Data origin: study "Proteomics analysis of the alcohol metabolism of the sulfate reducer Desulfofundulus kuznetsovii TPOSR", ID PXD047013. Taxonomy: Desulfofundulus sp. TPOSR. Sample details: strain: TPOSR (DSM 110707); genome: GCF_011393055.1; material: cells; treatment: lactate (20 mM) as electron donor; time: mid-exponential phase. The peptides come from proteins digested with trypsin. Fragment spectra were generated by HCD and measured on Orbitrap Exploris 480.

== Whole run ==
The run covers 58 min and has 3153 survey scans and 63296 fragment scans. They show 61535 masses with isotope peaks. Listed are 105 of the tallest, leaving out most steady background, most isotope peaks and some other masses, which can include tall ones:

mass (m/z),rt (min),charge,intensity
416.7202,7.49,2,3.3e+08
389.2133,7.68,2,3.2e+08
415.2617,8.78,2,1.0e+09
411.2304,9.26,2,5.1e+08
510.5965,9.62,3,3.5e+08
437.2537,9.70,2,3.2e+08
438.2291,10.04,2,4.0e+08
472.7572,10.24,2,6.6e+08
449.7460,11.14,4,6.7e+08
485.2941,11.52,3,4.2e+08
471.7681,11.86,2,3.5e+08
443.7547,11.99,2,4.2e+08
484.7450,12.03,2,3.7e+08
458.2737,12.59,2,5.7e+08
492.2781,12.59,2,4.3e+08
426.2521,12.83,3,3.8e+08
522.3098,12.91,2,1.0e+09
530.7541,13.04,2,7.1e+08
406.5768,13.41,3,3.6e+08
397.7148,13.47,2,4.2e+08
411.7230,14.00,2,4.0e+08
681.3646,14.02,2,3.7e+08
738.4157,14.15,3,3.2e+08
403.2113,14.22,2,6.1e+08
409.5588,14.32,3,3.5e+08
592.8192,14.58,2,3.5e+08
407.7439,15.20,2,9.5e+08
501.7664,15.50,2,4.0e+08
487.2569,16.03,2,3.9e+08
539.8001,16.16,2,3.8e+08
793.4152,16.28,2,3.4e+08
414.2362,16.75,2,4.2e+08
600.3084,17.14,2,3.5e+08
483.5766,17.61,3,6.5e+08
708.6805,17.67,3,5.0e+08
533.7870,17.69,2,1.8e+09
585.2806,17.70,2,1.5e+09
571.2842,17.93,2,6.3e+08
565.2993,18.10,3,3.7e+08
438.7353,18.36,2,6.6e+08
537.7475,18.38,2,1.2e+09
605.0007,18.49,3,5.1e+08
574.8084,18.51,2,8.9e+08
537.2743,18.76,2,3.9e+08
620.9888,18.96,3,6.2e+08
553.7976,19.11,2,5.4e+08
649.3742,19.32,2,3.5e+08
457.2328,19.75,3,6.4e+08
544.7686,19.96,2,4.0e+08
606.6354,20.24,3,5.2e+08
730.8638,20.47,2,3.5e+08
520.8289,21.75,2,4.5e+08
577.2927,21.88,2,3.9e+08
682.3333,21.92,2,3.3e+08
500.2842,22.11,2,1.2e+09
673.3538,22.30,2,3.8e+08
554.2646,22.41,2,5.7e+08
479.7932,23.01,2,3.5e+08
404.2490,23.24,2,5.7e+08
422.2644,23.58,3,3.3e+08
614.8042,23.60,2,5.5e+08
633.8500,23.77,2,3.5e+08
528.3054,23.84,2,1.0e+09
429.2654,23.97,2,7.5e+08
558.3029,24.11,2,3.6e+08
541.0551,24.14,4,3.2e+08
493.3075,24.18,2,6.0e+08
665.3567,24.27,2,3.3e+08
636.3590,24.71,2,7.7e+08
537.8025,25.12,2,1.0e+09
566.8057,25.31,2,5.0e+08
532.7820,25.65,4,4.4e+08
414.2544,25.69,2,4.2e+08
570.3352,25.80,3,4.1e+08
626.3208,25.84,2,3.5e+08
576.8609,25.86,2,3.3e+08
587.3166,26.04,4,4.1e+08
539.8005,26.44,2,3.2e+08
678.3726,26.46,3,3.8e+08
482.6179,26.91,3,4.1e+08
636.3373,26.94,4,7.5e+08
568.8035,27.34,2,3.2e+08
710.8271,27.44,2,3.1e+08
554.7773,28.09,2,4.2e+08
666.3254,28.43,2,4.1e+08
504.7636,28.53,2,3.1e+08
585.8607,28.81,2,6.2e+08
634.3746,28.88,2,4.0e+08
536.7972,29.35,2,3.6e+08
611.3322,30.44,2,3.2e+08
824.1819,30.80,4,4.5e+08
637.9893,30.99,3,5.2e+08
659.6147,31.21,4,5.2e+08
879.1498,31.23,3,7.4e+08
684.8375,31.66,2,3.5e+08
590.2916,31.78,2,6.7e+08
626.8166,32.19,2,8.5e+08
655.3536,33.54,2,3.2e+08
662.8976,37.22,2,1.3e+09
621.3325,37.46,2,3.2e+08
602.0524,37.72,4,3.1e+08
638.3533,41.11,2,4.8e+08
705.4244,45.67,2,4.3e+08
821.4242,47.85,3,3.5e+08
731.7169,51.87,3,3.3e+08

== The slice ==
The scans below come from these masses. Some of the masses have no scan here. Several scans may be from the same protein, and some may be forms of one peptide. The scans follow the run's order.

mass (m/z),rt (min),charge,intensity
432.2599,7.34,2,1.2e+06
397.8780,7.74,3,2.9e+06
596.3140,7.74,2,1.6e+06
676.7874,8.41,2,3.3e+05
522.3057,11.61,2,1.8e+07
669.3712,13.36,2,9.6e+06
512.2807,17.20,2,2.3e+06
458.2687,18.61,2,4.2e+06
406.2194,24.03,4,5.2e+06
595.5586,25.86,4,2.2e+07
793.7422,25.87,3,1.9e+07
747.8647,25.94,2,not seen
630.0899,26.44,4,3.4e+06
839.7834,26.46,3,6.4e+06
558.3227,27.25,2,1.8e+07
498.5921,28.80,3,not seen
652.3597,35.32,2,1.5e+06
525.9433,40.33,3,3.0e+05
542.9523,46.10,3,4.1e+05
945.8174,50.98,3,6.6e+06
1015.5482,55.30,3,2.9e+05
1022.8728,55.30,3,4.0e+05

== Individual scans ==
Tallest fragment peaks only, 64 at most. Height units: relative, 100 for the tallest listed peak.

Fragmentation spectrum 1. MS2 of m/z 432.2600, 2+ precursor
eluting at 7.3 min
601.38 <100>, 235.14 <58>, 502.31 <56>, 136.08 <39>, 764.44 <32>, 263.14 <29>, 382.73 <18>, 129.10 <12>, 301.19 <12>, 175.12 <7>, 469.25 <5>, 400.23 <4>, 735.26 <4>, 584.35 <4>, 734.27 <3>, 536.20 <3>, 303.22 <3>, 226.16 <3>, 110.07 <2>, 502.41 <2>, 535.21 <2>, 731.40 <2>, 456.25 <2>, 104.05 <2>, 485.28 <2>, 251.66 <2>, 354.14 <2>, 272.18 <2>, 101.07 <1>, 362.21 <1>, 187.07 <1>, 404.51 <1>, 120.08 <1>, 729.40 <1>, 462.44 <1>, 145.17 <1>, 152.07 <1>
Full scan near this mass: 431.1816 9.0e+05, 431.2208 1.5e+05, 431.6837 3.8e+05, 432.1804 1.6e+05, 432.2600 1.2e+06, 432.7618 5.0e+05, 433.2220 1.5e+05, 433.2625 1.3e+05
Interpreted peaks: {"101.07": "Q immonium", "136.08": "Y immonium", "175.12": "y1", "235.14": "a2", "251.66": "y4^2", "263.14": "b2", "301.19": "y5^2", "303.22": "y2", "362.21": "b3", "382.73": "y6^2", "485.28": "y4-17", "502.31": "y4", "584.35": "y5-17", "601.38": "y5", "764.44": "y6"}
ID: VYVAQKR, probability 99%
Source protein: DNA-directed RNA polymerase subunit beta (rpoB, A0A1M6LZP6, Desulfofundulus thermosubterraneus)

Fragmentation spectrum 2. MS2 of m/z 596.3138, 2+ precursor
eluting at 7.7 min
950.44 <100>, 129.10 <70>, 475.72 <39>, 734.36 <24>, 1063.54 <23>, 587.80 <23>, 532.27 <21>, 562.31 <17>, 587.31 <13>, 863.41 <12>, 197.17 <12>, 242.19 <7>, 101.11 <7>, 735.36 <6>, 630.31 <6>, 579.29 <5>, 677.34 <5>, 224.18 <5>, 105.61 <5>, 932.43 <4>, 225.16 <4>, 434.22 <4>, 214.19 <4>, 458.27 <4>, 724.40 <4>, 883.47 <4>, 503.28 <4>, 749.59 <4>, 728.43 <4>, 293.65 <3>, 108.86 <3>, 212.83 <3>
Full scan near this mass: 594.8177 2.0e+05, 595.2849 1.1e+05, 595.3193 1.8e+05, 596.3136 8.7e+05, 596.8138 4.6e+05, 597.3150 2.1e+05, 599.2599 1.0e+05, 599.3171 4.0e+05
Interpreted peaks: {"101.11": "a1", "214.19": "a2", "224.18": "b2-18", "225.16": "b2-17", "242.19": "b2", "434.22": "y4", "458.27": "b4", "475.72": "y9^2", "532.27": "y10^2", "562.31": "y5", "587.31": "precursor-18^2", "587.80": "precursor-17^2", "630.31": "b6", "677.34": "y6", "734.36": "y7", "863.41": "y8", "932.43": "y9-18", "950.44": "y9", "1063.54": "y10"}
ID: KISEGDKMAGR, probability 99%
Source protein: DNA-directed RNA polymerase subunit beta (rpoB, A0A1M6LZP6, Desulfofundulus thermosubterraneus)

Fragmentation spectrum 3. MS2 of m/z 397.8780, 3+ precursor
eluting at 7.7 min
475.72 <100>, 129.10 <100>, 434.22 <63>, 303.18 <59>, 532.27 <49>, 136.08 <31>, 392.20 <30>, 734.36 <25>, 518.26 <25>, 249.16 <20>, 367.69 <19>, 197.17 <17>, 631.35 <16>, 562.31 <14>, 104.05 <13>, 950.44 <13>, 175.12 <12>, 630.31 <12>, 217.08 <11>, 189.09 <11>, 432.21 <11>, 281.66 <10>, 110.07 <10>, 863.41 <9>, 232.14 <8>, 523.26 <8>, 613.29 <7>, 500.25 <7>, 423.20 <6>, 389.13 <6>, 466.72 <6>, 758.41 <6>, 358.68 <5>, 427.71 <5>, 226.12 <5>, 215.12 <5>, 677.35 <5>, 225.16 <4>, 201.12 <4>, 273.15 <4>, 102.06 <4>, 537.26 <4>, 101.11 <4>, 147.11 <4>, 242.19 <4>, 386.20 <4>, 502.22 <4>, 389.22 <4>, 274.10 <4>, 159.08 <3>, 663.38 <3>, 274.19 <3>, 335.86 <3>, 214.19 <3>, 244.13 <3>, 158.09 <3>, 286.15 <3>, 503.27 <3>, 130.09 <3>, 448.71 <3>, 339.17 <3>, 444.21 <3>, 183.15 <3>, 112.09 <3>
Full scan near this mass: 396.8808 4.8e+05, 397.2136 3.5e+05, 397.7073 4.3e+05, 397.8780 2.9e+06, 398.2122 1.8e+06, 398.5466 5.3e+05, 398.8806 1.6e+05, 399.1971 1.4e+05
The same neutral mass as scan 2, in a different charge state and at about the same time. The peaks in common include that scan's y4, y5, y6, y7, y8, y9, y9^2 and y10^2.
Interpreted peaks: {"101.11": "a1", "102.06": "E immonium", "104.05": "M immonium", "112.09": "R-17 immonium", "158.09": "y1-17", "175.12": "y1", "189.09": "SE-28 internal", "201.12": "IS internal", "214.19": "a2", "215.12": "y2-17", "217.08": "SE internal", "225.16": "b2-17", "232.14": "y2", "242.19": "b2", "244.13": "DK internal", "273.15": "y5-17^2", "274.10": "SEG internal", "281.66": "y5^2", "286.15": "y3-17", "303.18": "y3", "339.17": "y6^2", "358.68": "y7-18^2", "367.69": "y7^2", "389.13": "SEGD internal", "392.20": "precursor-17^3", "423.20": "y8-18^2", "432.21": "y8^2", "434.22": "y4", "466.72": "y9-18^2", "475.72": "y9^2", "500.25": "b10-18^2", "523.26": "y10-18^2", "532.27": "y10^2", "562.31": "y5", "613.29": "b6-17", "630.31": "b6", "677.35": "y6", "734.36": "y7", "758.41": "b7", "863.41": "y8", "950.44": "y9"}
ID: KISEGDKMAGR, probability 99%
Source protein: DNA-directed RNA polymerase subunit beta (rpoB, A0A1M6LZP6, Desulfofundulus thermosubterraneus)

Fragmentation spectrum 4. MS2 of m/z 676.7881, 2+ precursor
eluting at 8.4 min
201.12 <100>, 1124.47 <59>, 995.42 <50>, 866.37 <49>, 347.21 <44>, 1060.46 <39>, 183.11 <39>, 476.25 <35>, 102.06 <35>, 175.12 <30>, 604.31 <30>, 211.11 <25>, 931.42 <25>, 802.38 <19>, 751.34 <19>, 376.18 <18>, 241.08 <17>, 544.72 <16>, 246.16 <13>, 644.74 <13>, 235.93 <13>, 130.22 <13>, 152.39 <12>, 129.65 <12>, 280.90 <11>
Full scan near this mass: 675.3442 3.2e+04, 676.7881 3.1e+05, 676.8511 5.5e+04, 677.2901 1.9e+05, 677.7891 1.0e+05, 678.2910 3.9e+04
Interpreted peaks: {"102.06": "a1", "175.12": "y1", "201.12": "a2", "211.11": "b2-18", "246.16": "y2", "347.21": "y3", "376.18": "y6^2", "476.25": "y4", "604.31": "y5", "751.34": "y6", "802.38": "y7-64", "866.37": "y7", "931.42": "y8-64", "995.42": "y8", "1060.46": "y9-64", "1124.47": "y9"}
ID: EVEEDM(+15.99)QETAR, probability 99%
Source protein: DNA-directed RNA polymerase subunit beta (rpoB, A0A1M6LZP6, Desulfofundulus thermosubterraneus)

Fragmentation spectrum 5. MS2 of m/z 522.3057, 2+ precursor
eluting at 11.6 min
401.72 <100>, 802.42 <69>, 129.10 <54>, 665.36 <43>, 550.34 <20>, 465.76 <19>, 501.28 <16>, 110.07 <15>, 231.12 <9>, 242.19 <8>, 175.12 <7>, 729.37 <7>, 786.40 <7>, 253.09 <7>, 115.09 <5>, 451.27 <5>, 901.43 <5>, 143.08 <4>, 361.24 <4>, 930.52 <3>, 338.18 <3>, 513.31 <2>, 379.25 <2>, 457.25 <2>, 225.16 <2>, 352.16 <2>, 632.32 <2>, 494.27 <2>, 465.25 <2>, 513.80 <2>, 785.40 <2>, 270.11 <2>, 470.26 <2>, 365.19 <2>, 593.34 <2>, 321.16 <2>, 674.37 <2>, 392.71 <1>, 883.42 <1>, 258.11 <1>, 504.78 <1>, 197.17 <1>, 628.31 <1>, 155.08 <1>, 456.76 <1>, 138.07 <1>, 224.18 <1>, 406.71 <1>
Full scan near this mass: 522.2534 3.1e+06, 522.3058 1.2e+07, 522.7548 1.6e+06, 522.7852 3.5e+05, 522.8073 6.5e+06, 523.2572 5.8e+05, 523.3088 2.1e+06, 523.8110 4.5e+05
Interpreted peaks: {"110.07": "H immonium", "175.12": "y1", "224.18": "b2-18", "225.16": "b2-17", "242.19": "b2", "253.09": "HD internal", "321.16": "y2-17", "338.18": "y2", "352.16": "HDV internal", "361.24": "b3-18", "379.25": "b3", "392.71": "y6-18^2", "401.72": "y6^2", "451.27": "y3", "456.76": "y7-18^2", "457.25": "y7-17^2", "465.25": "HDVL internal", "465.76": "y7^2", "494.27": "b4", "513.80": "precursor-17^2", "550.34": "y4", "593.34": "b5", "665.36": "y5", "785.40": "y6-17", "802.42": "y6", "930.52": "y7"}
ID: LKHDVLYR, probability 99%
Source protein: DNA-directed RNA polymerase subunit beta (rpoB, A0A1M6LZP6, Desulfofundulus thermosubterraneus)

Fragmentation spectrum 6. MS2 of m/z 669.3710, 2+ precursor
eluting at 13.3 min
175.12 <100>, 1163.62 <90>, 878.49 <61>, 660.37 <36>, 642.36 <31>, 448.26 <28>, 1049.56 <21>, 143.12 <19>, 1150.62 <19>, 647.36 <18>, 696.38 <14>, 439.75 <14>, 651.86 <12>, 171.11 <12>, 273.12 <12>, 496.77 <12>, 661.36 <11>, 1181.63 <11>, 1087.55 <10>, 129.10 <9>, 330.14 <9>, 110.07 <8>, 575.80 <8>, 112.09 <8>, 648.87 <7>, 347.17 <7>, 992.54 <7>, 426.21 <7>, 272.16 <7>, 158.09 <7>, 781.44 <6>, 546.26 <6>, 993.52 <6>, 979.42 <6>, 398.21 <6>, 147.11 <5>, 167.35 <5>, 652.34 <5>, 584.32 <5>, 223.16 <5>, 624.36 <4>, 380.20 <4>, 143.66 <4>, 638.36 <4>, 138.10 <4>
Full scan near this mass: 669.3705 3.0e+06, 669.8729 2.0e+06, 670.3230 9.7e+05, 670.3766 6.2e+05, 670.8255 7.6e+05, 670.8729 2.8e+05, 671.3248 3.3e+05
Interpreted peaks: none
ID: no confident match

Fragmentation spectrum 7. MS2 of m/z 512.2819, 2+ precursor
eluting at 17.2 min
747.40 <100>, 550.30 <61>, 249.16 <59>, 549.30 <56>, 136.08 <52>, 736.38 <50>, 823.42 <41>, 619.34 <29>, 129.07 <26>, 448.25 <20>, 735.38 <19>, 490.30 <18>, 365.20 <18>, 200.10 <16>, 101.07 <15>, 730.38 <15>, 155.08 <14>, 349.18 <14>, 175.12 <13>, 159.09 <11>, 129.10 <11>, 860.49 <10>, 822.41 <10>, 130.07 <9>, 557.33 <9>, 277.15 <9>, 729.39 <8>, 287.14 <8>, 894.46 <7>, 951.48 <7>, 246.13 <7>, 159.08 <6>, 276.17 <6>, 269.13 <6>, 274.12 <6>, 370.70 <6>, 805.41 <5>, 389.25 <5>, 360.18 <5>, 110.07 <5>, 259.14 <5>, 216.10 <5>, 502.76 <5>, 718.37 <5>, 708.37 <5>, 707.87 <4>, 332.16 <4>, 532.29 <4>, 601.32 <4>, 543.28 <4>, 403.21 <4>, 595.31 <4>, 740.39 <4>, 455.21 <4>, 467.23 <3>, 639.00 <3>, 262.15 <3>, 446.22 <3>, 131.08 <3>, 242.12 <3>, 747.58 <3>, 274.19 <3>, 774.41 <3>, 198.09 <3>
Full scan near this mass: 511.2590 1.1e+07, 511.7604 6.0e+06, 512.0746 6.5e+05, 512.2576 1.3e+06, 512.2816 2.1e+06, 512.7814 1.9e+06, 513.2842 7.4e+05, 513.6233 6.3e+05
Interpreted peaks: {"101.07": "Q immonium", "136.08": "Y immonium", "175.12": "y1", "249.16": "a2", "259.14": "b2-18", "276.17": "y2", "277.15": "b2", "365.20": "y6-18^2", "389.25": "y3", "490.30": "y4", "619.34": "y5", "729.39": "y6-18", "730.38": "b6-18", "747.40": "y6", "860.49": "y7"}
ID: YIQETLTR, probability 99%
Source protein: DNA-directed RNA polymerase subunit beta (rpoB, A0A1M6LZP6, Desulfofundulus thermosubterraneus)

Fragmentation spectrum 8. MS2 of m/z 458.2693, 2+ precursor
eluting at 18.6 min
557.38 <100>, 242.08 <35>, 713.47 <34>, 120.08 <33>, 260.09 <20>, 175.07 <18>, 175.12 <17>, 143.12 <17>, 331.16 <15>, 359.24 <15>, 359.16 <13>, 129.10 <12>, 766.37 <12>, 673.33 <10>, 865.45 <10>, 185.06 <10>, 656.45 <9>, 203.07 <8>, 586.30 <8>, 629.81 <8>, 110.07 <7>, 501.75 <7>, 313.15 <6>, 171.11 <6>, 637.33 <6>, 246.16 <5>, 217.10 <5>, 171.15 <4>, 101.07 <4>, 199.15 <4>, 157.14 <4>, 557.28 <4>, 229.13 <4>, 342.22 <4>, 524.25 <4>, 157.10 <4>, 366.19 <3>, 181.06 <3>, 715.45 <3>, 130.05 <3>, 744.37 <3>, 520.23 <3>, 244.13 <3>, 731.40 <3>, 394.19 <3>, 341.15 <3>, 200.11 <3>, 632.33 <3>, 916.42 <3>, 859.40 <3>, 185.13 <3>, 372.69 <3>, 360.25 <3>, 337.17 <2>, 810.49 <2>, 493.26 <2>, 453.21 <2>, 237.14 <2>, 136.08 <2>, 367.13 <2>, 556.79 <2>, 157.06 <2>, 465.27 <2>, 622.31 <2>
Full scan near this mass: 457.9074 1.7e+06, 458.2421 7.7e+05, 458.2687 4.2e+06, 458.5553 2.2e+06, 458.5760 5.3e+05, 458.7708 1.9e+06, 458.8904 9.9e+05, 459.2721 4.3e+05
Interpreted peaks: {"129.10": "GV-28 internal", "157.10": "GV internal", "157.14": "IA-28 internal", "171.15": "VV-28 internal", "175.07": "a2", "175.12": "y1", "185.06": "b2-18", "185.13": "IA internal", "199.15": "VV internal", "203.07": "b2", "229.13": "y2-17", "242.08": "b3-18", "244.13": "SGV internal", "246.16": "y2", "260.09": "b3", "331.16": "a4", "341.15": "b4-18", "342.22": "y3-17", "359.16": "b4", "359.24": "y3", "557.38": "y5", "656.45": "y6", "713.47": "y7"}
ID: DSGVVVIAR, probability 99%
Source protein: DNA-directed RNA polymerase subunit beta (rpoB, A0A1M6LZP6, Desulfofundulus thermosubterraneus)

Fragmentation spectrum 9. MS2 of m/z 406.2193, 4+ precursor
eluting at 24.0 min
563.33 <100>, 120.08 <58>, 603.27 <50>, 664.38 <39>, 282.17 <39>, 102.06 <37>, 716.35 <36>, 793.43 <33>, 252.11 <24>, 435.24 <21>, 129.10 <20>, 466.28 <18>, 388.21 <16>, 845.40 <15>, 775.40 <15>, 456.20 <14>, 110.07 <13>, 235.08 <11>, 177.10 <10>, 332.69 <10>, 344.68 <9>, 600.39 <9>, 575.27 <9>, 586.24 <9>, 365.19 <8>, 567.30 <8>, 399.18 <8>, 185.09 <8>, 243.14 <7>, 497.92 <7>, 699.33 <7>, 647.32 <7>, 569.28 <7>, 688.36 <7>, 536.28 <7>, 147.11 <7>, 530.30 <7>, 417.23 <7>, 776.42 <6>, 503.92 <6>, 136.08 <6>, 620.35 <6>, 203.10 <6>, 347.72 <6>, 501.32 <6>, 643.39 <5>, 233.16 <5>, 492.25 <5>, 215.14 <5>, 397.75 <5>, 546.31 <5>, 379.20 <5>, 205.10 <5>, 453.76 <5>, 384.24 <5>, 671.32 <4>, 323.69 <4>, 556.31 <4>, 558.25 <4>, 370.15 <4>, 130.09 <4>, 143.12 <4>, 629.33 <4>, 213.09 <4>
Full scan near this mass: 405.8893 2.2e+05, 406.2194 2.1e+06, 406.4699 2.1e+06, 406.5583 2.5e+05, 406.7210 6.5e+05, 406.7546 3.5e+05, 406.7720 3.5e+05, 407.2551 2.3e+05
Interpreted peaks: {"102.06": "E immonium", "110.07": "H immonium", "120.08": "F immonium", "129.10": "y1-18", "130.09": "y1-17", "136.08": "Y immonium", "147.11": "y1", "177.10": "FG-28 internal", "205.10": "FG internal", "215.14": "IE-28 internal", "243.14": "IE internal", "252.11": "NH internal", "282.17": "y4^2", "323.69": "y5-18^2", "332.69": "y5^2", "365.19": "b3", "388.21": "y6-18^2", "399.18": "NHF internal", "417.23": "PYR internal", "453.76": "y7^2", "456.20": "NHFG internal", "466.28": "y3", "546.31": "y4-17", "563.33": "y4", "569.28": "b5", "664.38": "y5", "688.36": "a6", "699.33": "b6-17", "716.35": "b6", "775.40": "y6-18", "793.43": "y6"}
ID: INHFGFIETPYRK, probability 99%
Source protein: DNA-directed RNA polymerase subunit beta (rpoB, A0A1M6LZP6, Desulfofundulus thermosubterraneus)

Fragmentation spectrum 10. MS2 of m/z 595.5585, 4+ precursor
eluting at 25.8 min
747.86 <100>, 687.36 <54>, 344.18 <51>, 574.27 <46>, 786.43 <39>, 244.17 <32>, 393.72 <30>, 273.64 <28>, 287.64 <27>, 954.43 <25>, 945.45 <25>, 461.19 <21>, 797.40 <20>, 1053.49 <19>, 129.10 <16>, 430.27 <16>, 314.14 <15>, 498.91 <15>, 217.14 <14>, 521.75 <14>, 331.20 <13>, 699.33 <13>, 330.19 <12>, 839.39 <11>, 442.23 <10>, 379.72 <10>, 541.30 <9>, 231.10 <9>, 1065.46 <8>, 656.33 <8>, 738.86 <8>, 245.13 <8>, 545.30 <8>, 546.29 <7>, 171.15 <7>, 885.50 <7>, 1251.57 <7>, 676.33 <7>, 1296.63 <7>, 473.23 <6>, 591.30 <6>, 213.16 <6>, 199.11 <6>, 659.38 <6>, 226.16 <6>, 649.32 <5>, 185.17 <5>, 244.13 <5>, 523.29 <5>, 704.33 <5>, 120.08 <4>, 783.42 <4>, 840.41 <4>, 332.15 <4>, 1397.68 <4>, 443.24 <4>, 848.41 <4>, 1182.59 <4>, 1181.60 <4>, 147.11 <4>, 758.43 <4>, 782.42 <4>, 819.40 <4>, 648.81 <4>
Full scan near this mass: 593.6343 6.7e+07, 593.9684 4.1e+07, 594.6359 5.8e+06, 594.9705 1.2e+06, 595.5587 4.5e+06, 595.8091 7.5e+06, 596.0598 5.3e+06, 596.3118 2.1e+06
Interpreted peaks: {"129.10": "y1-18", "147.11": "y1", "185.17": "LV-28 internal", "199.11": "PT internal", "213.16": "LV internal", "226.16": "y2-18", "231.10": "b4^2", "244.13": "DK internal", "244.17": "y2", "287.64": "b5^2", "314.14": "b3-18", "331.20": "y3", "332.15": "b3", "344.18": "b6^2", "393.72": "b7^2", "430.27": "y4", "442.23": "PTDK internal", "461.19": "b4", "498.91": "y13^3", "541.30": "PTDKV internal", "545.30": "y5", "574.27": "b5", "591.30": "y10^2", "648.81": "y11^2", "649.32": "y11^2 iso1", "656.33": "PTDKVD internal", "676.33": "y6", "687.36": "b6", "699.33": "y12^2", "738.86": "y13-18^2", "747.86": "y13^2", "786.43": "b7", "797.40": "y14^2", "839.39": "y7", "885.50": "b8", "954.43": "y8", "1053.49": "y9", "1181.60": "y10", "1296.63": "y11", "1397.68": "y12"}
ID: HGHEILVVPTDKVDYMDVSPK, probability 99%
Source protein: DNA-directed RNA polymerase subunit beta (rpoB, A0A1M6LZP6, Desulfofundulus thermosubterraneus)

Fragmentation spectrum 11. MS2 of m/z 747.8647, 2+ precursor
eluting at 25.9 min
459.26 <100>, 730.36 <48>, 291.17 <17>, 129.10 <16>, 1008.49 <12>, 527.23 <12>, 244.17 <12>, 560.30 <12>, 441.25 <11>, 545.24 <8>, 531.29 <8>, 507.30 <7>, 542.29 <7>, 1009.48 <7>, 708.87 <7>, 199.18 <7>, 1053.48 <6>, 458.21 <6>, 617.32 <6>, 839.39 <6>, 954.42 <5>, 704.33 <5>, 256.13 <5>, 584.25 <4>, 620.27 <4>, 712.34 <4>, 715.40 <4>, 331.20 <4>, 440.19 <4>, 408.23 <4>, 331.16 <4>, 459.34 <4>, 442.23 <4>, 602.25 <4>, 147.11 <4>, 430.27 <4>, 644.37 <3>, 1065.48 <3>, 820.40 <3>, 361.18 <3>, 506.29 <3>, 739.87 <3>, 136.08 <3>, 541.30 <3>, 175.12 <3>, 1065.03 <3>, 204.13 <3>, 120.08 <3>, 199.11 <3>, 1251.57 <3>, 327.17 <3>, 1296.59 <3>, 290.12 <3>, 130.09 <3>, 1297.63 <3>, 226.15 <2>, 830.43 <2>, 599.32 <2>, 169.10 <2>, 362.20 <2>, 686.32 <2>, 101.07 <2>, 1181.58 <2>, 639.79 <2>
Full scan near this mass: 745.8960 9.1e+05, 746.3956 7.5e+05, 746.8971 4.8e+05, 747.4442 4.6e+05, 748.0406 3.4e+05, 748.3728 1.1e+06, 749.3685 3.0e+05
Against scan 10, the neutral mass is about 884.49 Da lighter. Shared peaks include scan 10's y1, y2, y3, y4, y7, y8, y9 and y10.
Interpreted peaks: {"129.10": "y1-18", "130.09": "y1-17", "136.08": "Y immonium", "147.11": "y1", "199.11": "b2", "226.15": "y2-18", "244.17": "y2", "331.20": "y3", "430.27": "y4", "442.23": "b4", "541.30": "b5", "839.39": "y7", "954.42": "y8", "1053.48": "y9", "1181.58": "y10", "1251.57": "b11", "1296.59": "y11"}
ID: PTDKVDYMDVSPK, probability 90%
Source protein: DNA-directed RNA polymerase subunit beta (rpoB, A0A1M6LZP6, Desulfofundulus thermosubterraneus)

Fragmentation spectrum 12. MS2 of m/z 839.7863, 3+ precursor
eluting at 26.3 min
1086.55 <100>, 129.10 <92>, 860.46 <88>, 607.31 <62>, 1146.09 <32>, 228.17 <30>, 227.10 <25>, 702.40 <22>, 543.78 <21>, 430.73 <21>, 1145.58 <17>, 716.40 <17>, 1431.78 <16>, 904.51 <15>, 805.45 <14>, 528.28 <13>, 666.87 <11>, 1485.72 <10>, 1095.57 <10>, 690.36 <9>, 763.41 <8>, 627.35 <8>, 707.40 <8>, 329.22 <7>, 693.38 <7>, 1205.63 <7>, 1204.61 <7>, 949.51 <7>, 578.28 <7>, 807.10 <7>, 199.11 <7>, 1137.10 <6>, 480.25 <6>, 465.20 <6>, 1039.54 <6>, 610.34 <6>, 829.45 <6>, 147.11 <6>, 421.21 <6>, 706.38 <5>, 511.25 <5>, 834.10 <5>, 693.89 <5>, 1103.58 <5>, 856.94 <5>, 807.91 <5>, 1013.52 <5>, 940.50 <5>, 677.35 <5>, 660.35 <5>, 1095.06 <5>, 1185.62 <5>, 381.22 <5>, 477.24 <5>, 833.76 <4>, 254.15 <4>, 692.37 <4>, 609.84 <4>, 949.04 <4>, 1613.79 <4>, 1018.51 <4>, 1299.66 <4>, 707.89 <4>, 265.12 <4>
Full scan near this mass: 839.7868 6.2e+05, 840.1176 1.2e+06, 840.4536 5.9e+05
Interpreted peaks: {"129.10": "y1-18", "147.11": "y1", "199.11": "PE-28 internal", "227.10": "PE internal", "228.17": "b2", "254.15": "PGV internal", "265.12": "TY internal", "329.22": "b3", "381.22": "y3", "430.73": "y8^2", "465.20": "TYEA internal", "477.24": "YEAI internal", "480.25": "PEPGV internal", "543.78": "y10^2", "607.31": "y5", "609.84": "b11^2", "666.87": "b12^2", "692.37": "b6", "706.38": "y6", "707.40": "b13-18^2", "707.89": "b13-17^2", "716.40": "b13^2", "763.41": "y7", "805.45": "b7", "829.45": "b15^2", "834.10": "precursor-17^3", "856.94": "y16^2", "860.46": "y8", "904.51": "b8", "940.50": "y18-17^2", "1013.52": "y19^2", "1086.55": "y10", "1095.06": "y20^2", "1095.57": "y20^2 iso1", "1103.58": "b21-18^2", "1145.58": "y21^2", "1146.09": "y21^2 iso1", "1185.62": "y11", "1299.66": "y12", "1431.78": "b13", "1485.72": "y14", "1613.79": "y15"}
ID: VKTYEAIVKGENVPEPGVPESFK, probability 99%
Source protein: DNA-directed RNA polymerase subunit beta (rpoB, A0A1M6LZP6, Desulfofundulus thermosubterraneus)

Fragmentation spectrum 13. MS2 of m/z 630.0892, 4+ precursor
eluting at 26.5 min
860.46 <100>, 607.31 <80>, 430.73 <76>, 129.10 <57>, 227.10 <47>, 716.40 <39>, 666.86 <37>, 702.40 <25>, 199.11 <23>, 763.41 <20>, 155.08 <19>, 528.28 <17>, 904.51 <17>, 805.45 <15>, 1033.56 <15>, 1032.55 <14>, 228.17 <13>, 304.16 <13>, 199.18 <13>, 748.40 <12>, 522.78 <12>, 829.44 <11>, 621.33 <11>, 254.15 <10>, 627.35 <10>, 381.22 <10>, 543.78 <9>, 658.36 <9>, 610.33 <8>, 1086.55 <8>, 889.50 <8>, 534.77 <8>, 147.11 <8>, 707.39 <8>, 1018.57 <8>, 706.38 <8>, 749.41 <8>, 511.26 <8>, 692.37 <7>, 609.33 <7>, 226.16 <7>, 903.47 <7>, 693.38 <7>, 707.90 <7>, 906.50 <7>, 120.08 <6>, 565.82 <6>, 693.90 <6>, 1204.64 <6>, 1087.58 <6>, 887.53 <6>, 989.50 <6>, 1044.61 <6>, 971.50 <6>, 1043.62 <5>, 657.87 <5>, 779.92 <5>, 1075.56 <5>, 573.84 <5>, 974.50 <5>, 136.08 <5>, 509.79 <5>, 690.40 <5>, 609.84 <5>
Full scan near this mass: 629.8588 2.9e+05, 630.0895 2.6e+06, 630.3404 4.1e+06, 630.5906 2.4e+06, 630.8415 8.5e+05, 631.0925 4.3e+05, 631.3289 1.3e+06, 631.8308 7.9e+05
The same neutral mass as scan 12, at another charge and at about the same time. The peaks in common include that scan's y1, y5, y6, y7, y8, y8^2, y10 and y10^2.
Interpreted peaks: {"120.08": "F immonium", "129.10": "y1-18", "136.08": "Y immonium", "147.11": "y1", "155.08": "PG internal", "199.11": "PE-28 internal", "227.10": "PE internal", "228.17": "b2", "254.15": "PGV internal", "304.16": "y5^2", "430.73": "y8^2", "534.77": "y10-18^2", "543.78": "y10^2", "607.31": "y5", "609.33": "y17^3", "609.84": "b11^2", "621.33": "b5", "658.36": "b12-17^2", "666.86": "b12^2", "692.37": "b6", "706.38": "y6", "707.39": "b13-18^2", "716.40": "b13^2", "763.41": "y7", "805.45": "b7", "829.44": "b15^2", "860.46": "y8", "904.51": "b8", "971.50": "y9-18", "989.50": "y9", "1086.55": "y10"}
ID: VKTYEAIVKGENVPEPGVPESFK, probability 99%
Source protein: DNA-directed RNA polymerase subunit beta (rpoB, A0A1M6LZP6, Desulfofundulus thermosubterraneus)

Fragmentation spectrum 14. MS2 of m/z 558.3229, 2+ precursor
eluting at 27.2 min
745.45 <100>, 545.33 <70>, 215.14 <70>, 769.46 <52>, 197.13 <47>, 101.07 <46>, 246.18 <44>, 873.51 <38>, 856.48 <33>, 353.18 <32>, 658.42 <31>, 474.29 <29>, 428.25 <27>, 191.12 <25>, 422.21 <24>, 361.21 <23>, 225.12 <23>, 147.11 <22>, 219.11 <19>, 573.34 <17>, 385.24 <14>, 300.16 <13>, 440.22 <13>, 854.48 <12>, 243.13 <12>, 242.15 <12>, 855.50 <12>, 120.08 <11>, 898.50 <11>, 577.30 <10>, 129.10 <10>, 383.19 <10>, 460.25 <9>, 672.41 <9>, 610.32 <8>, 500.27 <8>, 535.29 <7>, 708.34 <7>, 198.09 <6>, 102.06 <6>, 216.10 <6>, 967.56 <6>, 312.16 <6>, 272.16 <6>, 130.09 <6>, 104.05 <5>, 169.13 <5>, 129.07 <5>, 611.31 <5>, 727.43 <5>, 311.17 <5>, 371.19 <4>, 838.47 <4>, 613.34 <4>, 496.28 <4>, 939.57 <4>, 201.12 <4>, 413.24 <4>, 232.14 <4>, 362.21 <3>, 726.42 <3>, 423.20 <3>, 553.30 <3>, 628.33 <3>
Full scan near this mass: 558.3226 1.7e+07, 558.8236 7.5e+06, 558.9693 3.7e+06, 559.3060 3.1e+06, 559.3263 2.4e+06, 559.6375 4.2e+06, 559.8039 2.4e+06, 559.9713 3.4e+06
Interpreted peaks: {"101.07": "Q immonium", "102.06": "a1", "129.10": "y1-18", "130.09": "y1-17", "147.11": "y1", "198.09": "QS-18 internal", "201.12": "SL internal", "215.14": "a2", "216.10": "QS internal", "225.12": "b2-18", "242.15": "LQ internal", "243.13": "b2", "246.18": "y2", "272.16": "SLA internal", "300.16": "ALD internal", "353.18": "b3-18", "361.21": "y3", "371.19": "b3", "413.24": "LALD internal", "428.25": "y8-18^2", "440.22": "b4-18", "474.29": "y4", "545.33": "y5", "553.30": "b5-18", "658.42": "y6", "745.45": "y7", "855.50": "y8-18", "856.48": "y8-17", "873.51": "y8"}
ID: ELQSLALDVK, probability 99%
Source protein: DNA-directed RNA polymerase subunit beta (rpoB, A0A1M6LZP6, Desulfofundulus thermosubterraneus)
Another precursor seems to contribute: IVRDELAGLMGGTQSK (3+), giving y6 577.30, y7 708.34, b6 726.42, b8 854.48, b9 967.56

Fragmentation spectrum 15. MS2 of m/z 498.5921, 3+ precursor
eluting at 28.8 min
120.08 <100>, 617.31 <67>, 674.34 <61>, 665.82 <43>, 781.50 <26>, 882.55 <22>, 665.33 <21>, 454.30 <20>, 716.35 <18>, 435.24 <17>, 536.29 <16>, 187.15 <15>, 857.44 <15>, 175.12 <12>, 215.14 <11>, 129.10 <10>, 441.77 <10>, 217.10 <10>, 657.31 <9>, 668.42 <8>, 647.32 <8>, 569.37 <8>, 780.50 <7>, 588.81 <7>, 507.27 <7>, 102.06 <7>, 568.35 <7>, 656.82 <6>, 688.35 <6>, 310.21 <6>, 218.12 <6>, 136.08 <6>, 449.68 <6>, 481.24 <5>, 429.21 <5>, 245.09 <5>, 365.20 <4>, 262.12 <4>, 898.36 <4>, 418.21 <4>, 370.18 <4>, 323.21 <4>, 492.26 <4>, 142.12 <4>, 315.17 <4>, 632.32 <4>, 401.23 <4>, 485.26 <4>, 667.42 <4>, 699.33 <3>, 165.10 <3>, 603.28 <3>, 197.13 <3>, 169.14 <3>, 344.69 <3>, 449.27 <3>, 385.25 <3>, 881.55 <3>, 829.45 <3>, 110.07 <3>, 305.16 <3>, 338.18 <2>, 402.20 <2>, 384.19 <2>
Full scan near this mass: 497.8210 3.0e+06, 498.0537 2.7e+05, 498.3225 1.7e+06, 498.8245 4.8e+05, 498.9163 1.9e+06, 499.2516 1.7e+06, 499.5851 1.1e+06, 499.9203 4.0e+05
Compared with scan 9, this peptide measures about 128.09 Da lighter. Shared peaks include scan 9's b3 and b6. Moved by the same mass, divided by the ion's charge: scan 9's y3 to 338.18 (y2 here), y4 to 435.24 (y3 here), y4^2 to 218.12 (y3^2 here), y5 to 536.29 (y4 here), y6 to 665.33 (y5 here).
Interpreted peaks: {"102.06": "E immonium", "110.07": "H immonium", "120.08": "F immonium", "136.08": "Y immonium", "175.12": "y1", "218.12": "y3^2", "338.18": "y2", "365.20": "b3", "418.21": "y3-17", "435.24": "y3", "536.29": "y4", "647.32": "y5-18", "665.33": "y5", "699.33": "b6-17", "716.35": "b6", "829.45": "b7"}
ID: INHFGFIETPYR, probability 99%
Source protein: DNA-directed RNA polymerase subunit beta (rpoB, A0A1M6LZP6, Desulfofundulus thermosubterraneus)

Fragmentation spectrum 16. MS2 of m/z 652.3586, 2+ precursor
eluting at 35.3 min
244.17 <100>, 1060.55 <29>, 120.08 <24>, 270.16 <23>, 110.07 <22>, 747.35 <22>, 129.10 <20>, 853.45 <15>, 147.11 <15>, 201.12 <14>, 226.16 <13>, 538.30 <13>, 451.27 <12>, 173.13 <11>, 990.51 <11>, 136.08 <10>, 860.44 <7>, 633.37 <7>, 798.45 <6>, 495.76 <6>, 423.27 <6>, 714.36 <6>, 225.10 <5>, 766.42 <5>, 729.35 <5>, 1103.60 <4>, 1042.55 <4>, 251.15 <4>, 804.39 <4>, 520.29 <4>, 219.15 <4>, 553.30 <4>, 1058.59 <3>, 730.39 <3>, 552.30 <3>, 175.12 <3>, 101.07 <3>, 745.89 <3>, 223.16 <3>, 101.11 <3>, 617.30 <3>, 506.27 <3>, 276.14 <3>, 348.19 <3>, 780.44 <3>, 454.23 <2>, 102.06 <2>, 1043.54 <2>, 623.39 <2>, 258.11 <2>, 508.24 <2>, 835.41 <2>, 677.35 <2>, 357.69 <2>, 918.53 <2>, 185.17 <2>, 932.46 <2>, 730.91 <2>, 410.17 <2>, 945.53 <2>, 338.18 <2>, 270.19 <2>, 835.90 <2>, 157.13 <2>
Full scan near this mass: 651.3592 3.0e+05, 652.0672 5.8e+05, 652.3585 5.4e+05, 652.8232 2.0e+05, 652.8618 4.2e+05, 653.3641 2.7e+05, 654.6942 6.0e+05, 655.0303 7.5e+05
Interpreted peaks: {"101.11": "K immonium", "110.07": "H immonium", "120.08": "F immonium", "129.10": "y1-18", "147.11": "y1", "173.13": "a2", "201.12": "b2", "223.16": "LH-28 internal", "225.10": "HS internal", "226.16": "y2-18", "244.17": "y2", "251.15": "LH internal", "338.18": "LHS internal", "348.19": "SLF internal", "410.17": "FFD internal", "423.27": "a4", "451.27": "b4", "495.76": "y8^2", "506.27": "y4", "520.29": "b5-18", "538.30": "b5", "552.30": "y9^2", "633.37": "b6-18", "766.42": "y6", "780.44": "b7-18", "798.45": "b7", "853.45": "y7", "945.53": "b8", "990.51": "y8", "1042.55": "b9-18", "1060.55": "b9", "1103.60": "y9"}
ID: SLLHSLFFDPK, probability 99%
Source protein: DNA-directed RNA polymerase subunit beta (rpoB, A0A1M6LZP6, Desulfofundulus thermosubterraneus)

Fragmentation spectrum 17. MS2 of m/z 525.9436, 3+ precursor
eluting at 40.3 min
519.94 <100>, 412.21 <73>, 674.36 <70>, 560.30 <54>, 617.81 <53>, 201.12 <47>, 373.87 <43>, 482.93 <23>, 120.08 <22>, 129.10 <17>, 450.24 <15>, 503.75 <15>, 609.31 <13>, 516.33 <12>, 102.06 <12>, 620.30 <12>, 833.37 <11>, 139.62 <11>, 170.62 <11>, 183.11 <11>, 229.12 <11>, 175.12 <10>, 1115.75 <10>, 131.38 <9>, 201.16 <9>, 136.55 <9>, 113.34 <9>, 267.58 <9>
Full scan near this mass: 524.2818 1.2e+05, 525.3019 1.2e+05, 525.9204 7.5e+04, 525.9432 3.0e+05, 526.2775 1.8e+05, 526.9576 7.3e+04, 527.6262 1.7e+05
Interpreted peaks: none
ID: unassigned

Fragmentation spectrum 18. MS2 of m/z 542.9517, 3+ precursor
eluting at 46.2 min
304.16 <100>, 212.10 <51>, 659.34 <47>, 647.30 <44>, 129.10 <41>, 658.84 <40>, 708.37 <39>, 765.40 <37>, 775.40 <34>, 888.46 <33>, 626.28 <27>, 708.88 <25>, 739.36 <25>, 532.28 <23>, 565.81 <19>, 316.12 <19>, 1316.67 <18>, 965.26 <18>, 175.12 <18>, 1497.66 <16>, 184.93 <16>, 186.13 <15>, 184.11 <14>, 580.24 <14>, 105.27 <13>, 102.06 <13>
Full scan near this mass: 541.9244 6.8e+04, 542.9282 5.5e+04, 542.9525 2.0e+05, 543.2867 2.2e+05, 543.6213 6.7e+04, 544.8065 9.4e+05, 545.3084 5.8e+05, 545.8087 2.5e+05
Interpreted peaks: {"102.06": "E immonium", "175.12": "y1", "184.11": "a2", "212.10": "b2", "304.16": "y2", "316.12": "GEE internal", "532.28": "y4", "565.81": "y9^2", "626.28": "b6", "647.30": "y5", "658.84": "y11^2", "659.34": "y11^2 iso1", "708.37": "y12^2", "739.36": "b7", "765.40": "y13^2", "775.40": "y6", "888.46": "y7", "1316.67": "y11"}
ID: PNVGEEILKDLDER, probability 99%
Source protein: DNA-directed RNA polymerase subunit beta (rpoB, A0A1M6LZP6, Desulfofundulus thermosubterraneus)

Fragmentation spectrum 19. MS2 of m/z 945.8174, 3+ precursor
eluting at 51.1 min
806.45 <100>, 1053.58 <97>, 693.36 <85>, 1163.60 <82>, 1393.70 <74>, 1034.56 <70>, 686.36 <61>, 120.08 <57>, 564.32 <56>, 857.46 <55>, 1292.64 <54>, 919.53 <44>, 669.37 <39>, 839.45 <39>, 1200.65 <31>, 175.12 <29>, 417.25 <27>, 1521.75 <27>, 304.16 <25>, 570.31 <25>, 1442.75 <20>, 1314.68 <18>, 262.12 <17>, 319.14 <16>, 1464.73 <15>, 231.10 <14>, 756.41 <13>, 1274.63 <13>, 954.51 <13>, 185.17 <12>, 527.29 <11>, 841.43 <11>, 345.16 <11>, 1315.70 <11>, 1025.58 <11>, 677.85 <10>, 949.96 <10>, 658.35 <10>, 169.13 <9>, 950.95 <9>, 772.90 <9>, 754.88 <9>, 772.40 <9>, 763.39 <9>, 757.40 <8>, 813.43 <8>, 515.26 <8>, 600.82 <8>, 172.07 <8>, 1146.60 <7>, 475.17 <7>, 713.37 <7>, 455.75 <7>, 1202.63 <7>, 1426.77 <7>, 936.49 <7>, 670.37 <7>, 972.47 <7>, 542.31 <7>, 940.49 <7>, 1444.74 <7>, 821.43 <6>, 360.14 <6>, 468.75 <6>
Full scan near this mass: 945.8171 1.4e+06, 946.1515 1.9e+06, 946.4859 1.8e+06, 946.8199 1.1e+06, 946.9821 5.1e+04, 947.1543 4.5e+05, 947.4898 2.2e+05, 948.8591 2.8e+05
Interpreted peaks: none
ID: unknown

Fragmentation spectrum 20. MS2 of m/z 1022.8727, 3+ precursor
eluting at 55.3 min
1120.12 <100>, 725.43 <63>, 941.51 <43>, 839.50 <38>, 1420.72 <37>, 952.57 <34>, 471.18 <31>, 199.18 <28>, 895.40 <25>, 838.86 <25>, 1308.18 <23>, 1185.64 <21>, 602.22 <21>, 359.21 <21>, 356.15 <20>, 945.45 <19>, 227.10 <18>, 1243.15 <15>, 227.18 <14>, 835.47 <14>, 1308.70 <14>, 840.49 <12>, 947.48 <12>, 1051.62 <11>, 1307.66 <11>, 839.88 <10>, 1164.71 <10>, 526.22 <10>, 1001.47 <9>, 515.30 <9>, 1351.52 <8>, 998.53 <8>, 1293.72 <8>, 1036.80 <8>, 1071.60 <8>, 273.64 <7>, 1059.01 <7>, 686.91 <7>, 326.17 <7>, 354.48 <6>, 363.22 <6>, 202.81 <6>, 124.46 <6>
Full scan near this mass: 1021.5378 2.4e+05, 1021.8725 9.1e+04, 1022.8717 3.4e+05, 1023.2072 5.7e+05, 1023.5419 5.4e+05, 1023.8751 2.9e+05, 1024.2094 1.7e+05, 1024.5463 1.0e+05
Interpreted peaks: {"199.18": "a2", "227.10": "PE internal", "227.18": "b2", "326.17": "LPD internal", "356.15": "PEE internal", "359.21": "y3", "363.22": "y7^2", "471.18": "PEED internal", "515.30": "y5", "602.22": "PEEDM internal", "725.43": "y7", "835.47": "y16^2", "941.51": "y18^2", "947.48": "y26^3", "952.57": "y9", "1051.62": "y10", "1071.60": "y20^2", "1120.12": "y21^2", "1164.71": "y11", "1185.64": "y22^2", "1243.15": "y23^2", "1307.66": "y24^2", "1420.72": "y26^2"}
ID: ILPEEDMPFLPDGTPVEIVLNPLGVPSR with a sodium ion in place of a proton (+21.982 Da) (unlocalised), probability 40%
Source protein: DNA-directed RNA polymerase subunit beta (rpoB, A0A1M6LZP6, Desulfofundulus thermosubterraneus), if the peptide is right

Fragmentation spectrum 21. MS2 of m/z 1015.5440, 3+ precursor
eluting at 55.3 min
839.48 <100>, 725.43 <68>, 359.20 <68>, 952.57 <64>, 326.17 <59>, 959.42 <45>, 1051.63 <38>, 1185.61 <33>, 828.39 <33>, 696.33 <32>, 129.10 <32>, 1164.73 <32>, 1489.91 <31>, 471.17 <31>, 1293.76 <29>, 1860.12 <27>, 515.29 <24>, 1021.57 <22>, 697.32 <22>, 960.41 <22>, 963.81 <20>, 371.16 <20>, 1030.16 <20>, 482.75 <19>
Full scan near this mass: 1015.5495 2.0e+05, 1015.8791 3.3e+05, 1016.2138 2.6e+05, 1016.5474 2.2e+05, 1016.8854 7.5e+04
Interpreted peaks: {"326.17": "LPD internal", "359.20": "y3", "371.16": "PDGT internal", "471.17": "PEED internal", "515.29": "y5", "725.43": "y7", "828.39": "b7", "839.48": "y8", "952.57": "y9", "1051.63": "y10", "1164.73": "y11", "1185.61": "b10", "1293.76": "y12", "1489.91": "y14"}
ID: ILPEEDMPFLPDGTPVEIVLNPLGVPSR, probability 90%
Source protein: DNA-directed RNA polymerase subunit beta (rpoB, A0A1M6LZP6, Desulfofundulus thermosubterraneus)

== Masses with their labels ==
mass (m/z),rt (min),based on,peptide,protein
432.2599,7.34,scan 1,VYVAQKR,rpoB
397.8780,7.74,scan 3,KISEGDKMAGR,rpoB
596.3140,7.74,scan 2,KISEGDKMAGR,rpoB
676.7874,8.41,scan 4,EVEEDM(+15.99)QETAR,rpoB
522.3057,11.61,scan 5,LKHDVLYR,rpoB
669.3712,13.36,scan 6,not assigned,-
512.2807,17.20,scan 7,YIQETLTR,rpoB
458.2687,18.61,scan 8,DSGVVVIAR,rpoB
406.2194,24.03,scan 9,INHFGFIETPYRK,rpoB
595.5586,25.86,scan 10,HGHEILVVPTDKVDYMDVSPK,rpoB
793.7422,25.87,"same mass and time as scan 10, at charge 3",HGHEILVVPTDKVDYMDVSPK,rpoB
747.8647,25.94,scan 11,PTDKVDYMDVSPK,rpoB
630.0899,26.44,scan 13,VKTYEAIVKGENVPEPGVPESFK,rpoB
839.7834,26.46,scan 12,VKTYEAIVKGENVPEPGVPESFK,rpoB
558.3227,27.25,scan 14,ELQSLALDVK,rpoB
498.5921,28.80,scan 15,INHFGFIETPYR,rpoB
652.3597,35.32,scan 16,SLLHSLFFDPK,rpoB
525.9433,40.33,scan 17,not assigned,-
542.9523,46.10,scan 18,PNVGEEILKDLDER,rpoB
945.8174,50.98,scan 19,not assigned,-
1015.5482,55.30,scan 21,ILPEEDMPFLPDGTPVEIVLNPLGVPSR,rpoB
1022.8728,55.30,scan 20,"ILPEEDMPFLPDGTPVEIVLNPLGVPSR plus a sodium ion in place of a proton (+21.982 Da), site not determined (only a guess)","rpoB, if the peptide is right"

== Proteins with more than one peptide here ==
- Scans 1, 2, 3, 4, 5, 7, 8, 9, 10, 11, 12, 13, 14, 15, 16, 18 and 21: 15 peptides of DNA-directed RNA polymerase subunit beta (rpoB, A0A1M6LZP6, Desulfofundulus thermosubterraneus). These scans cover residues 213-220, 250-260, 276-283, 473-485, 532-552, 605-613, 742-755, 839-856, 866-893, 1035-1057, 1062-1071 and 1084-1094 of its 1151 residues. Scan 20 may belong here too.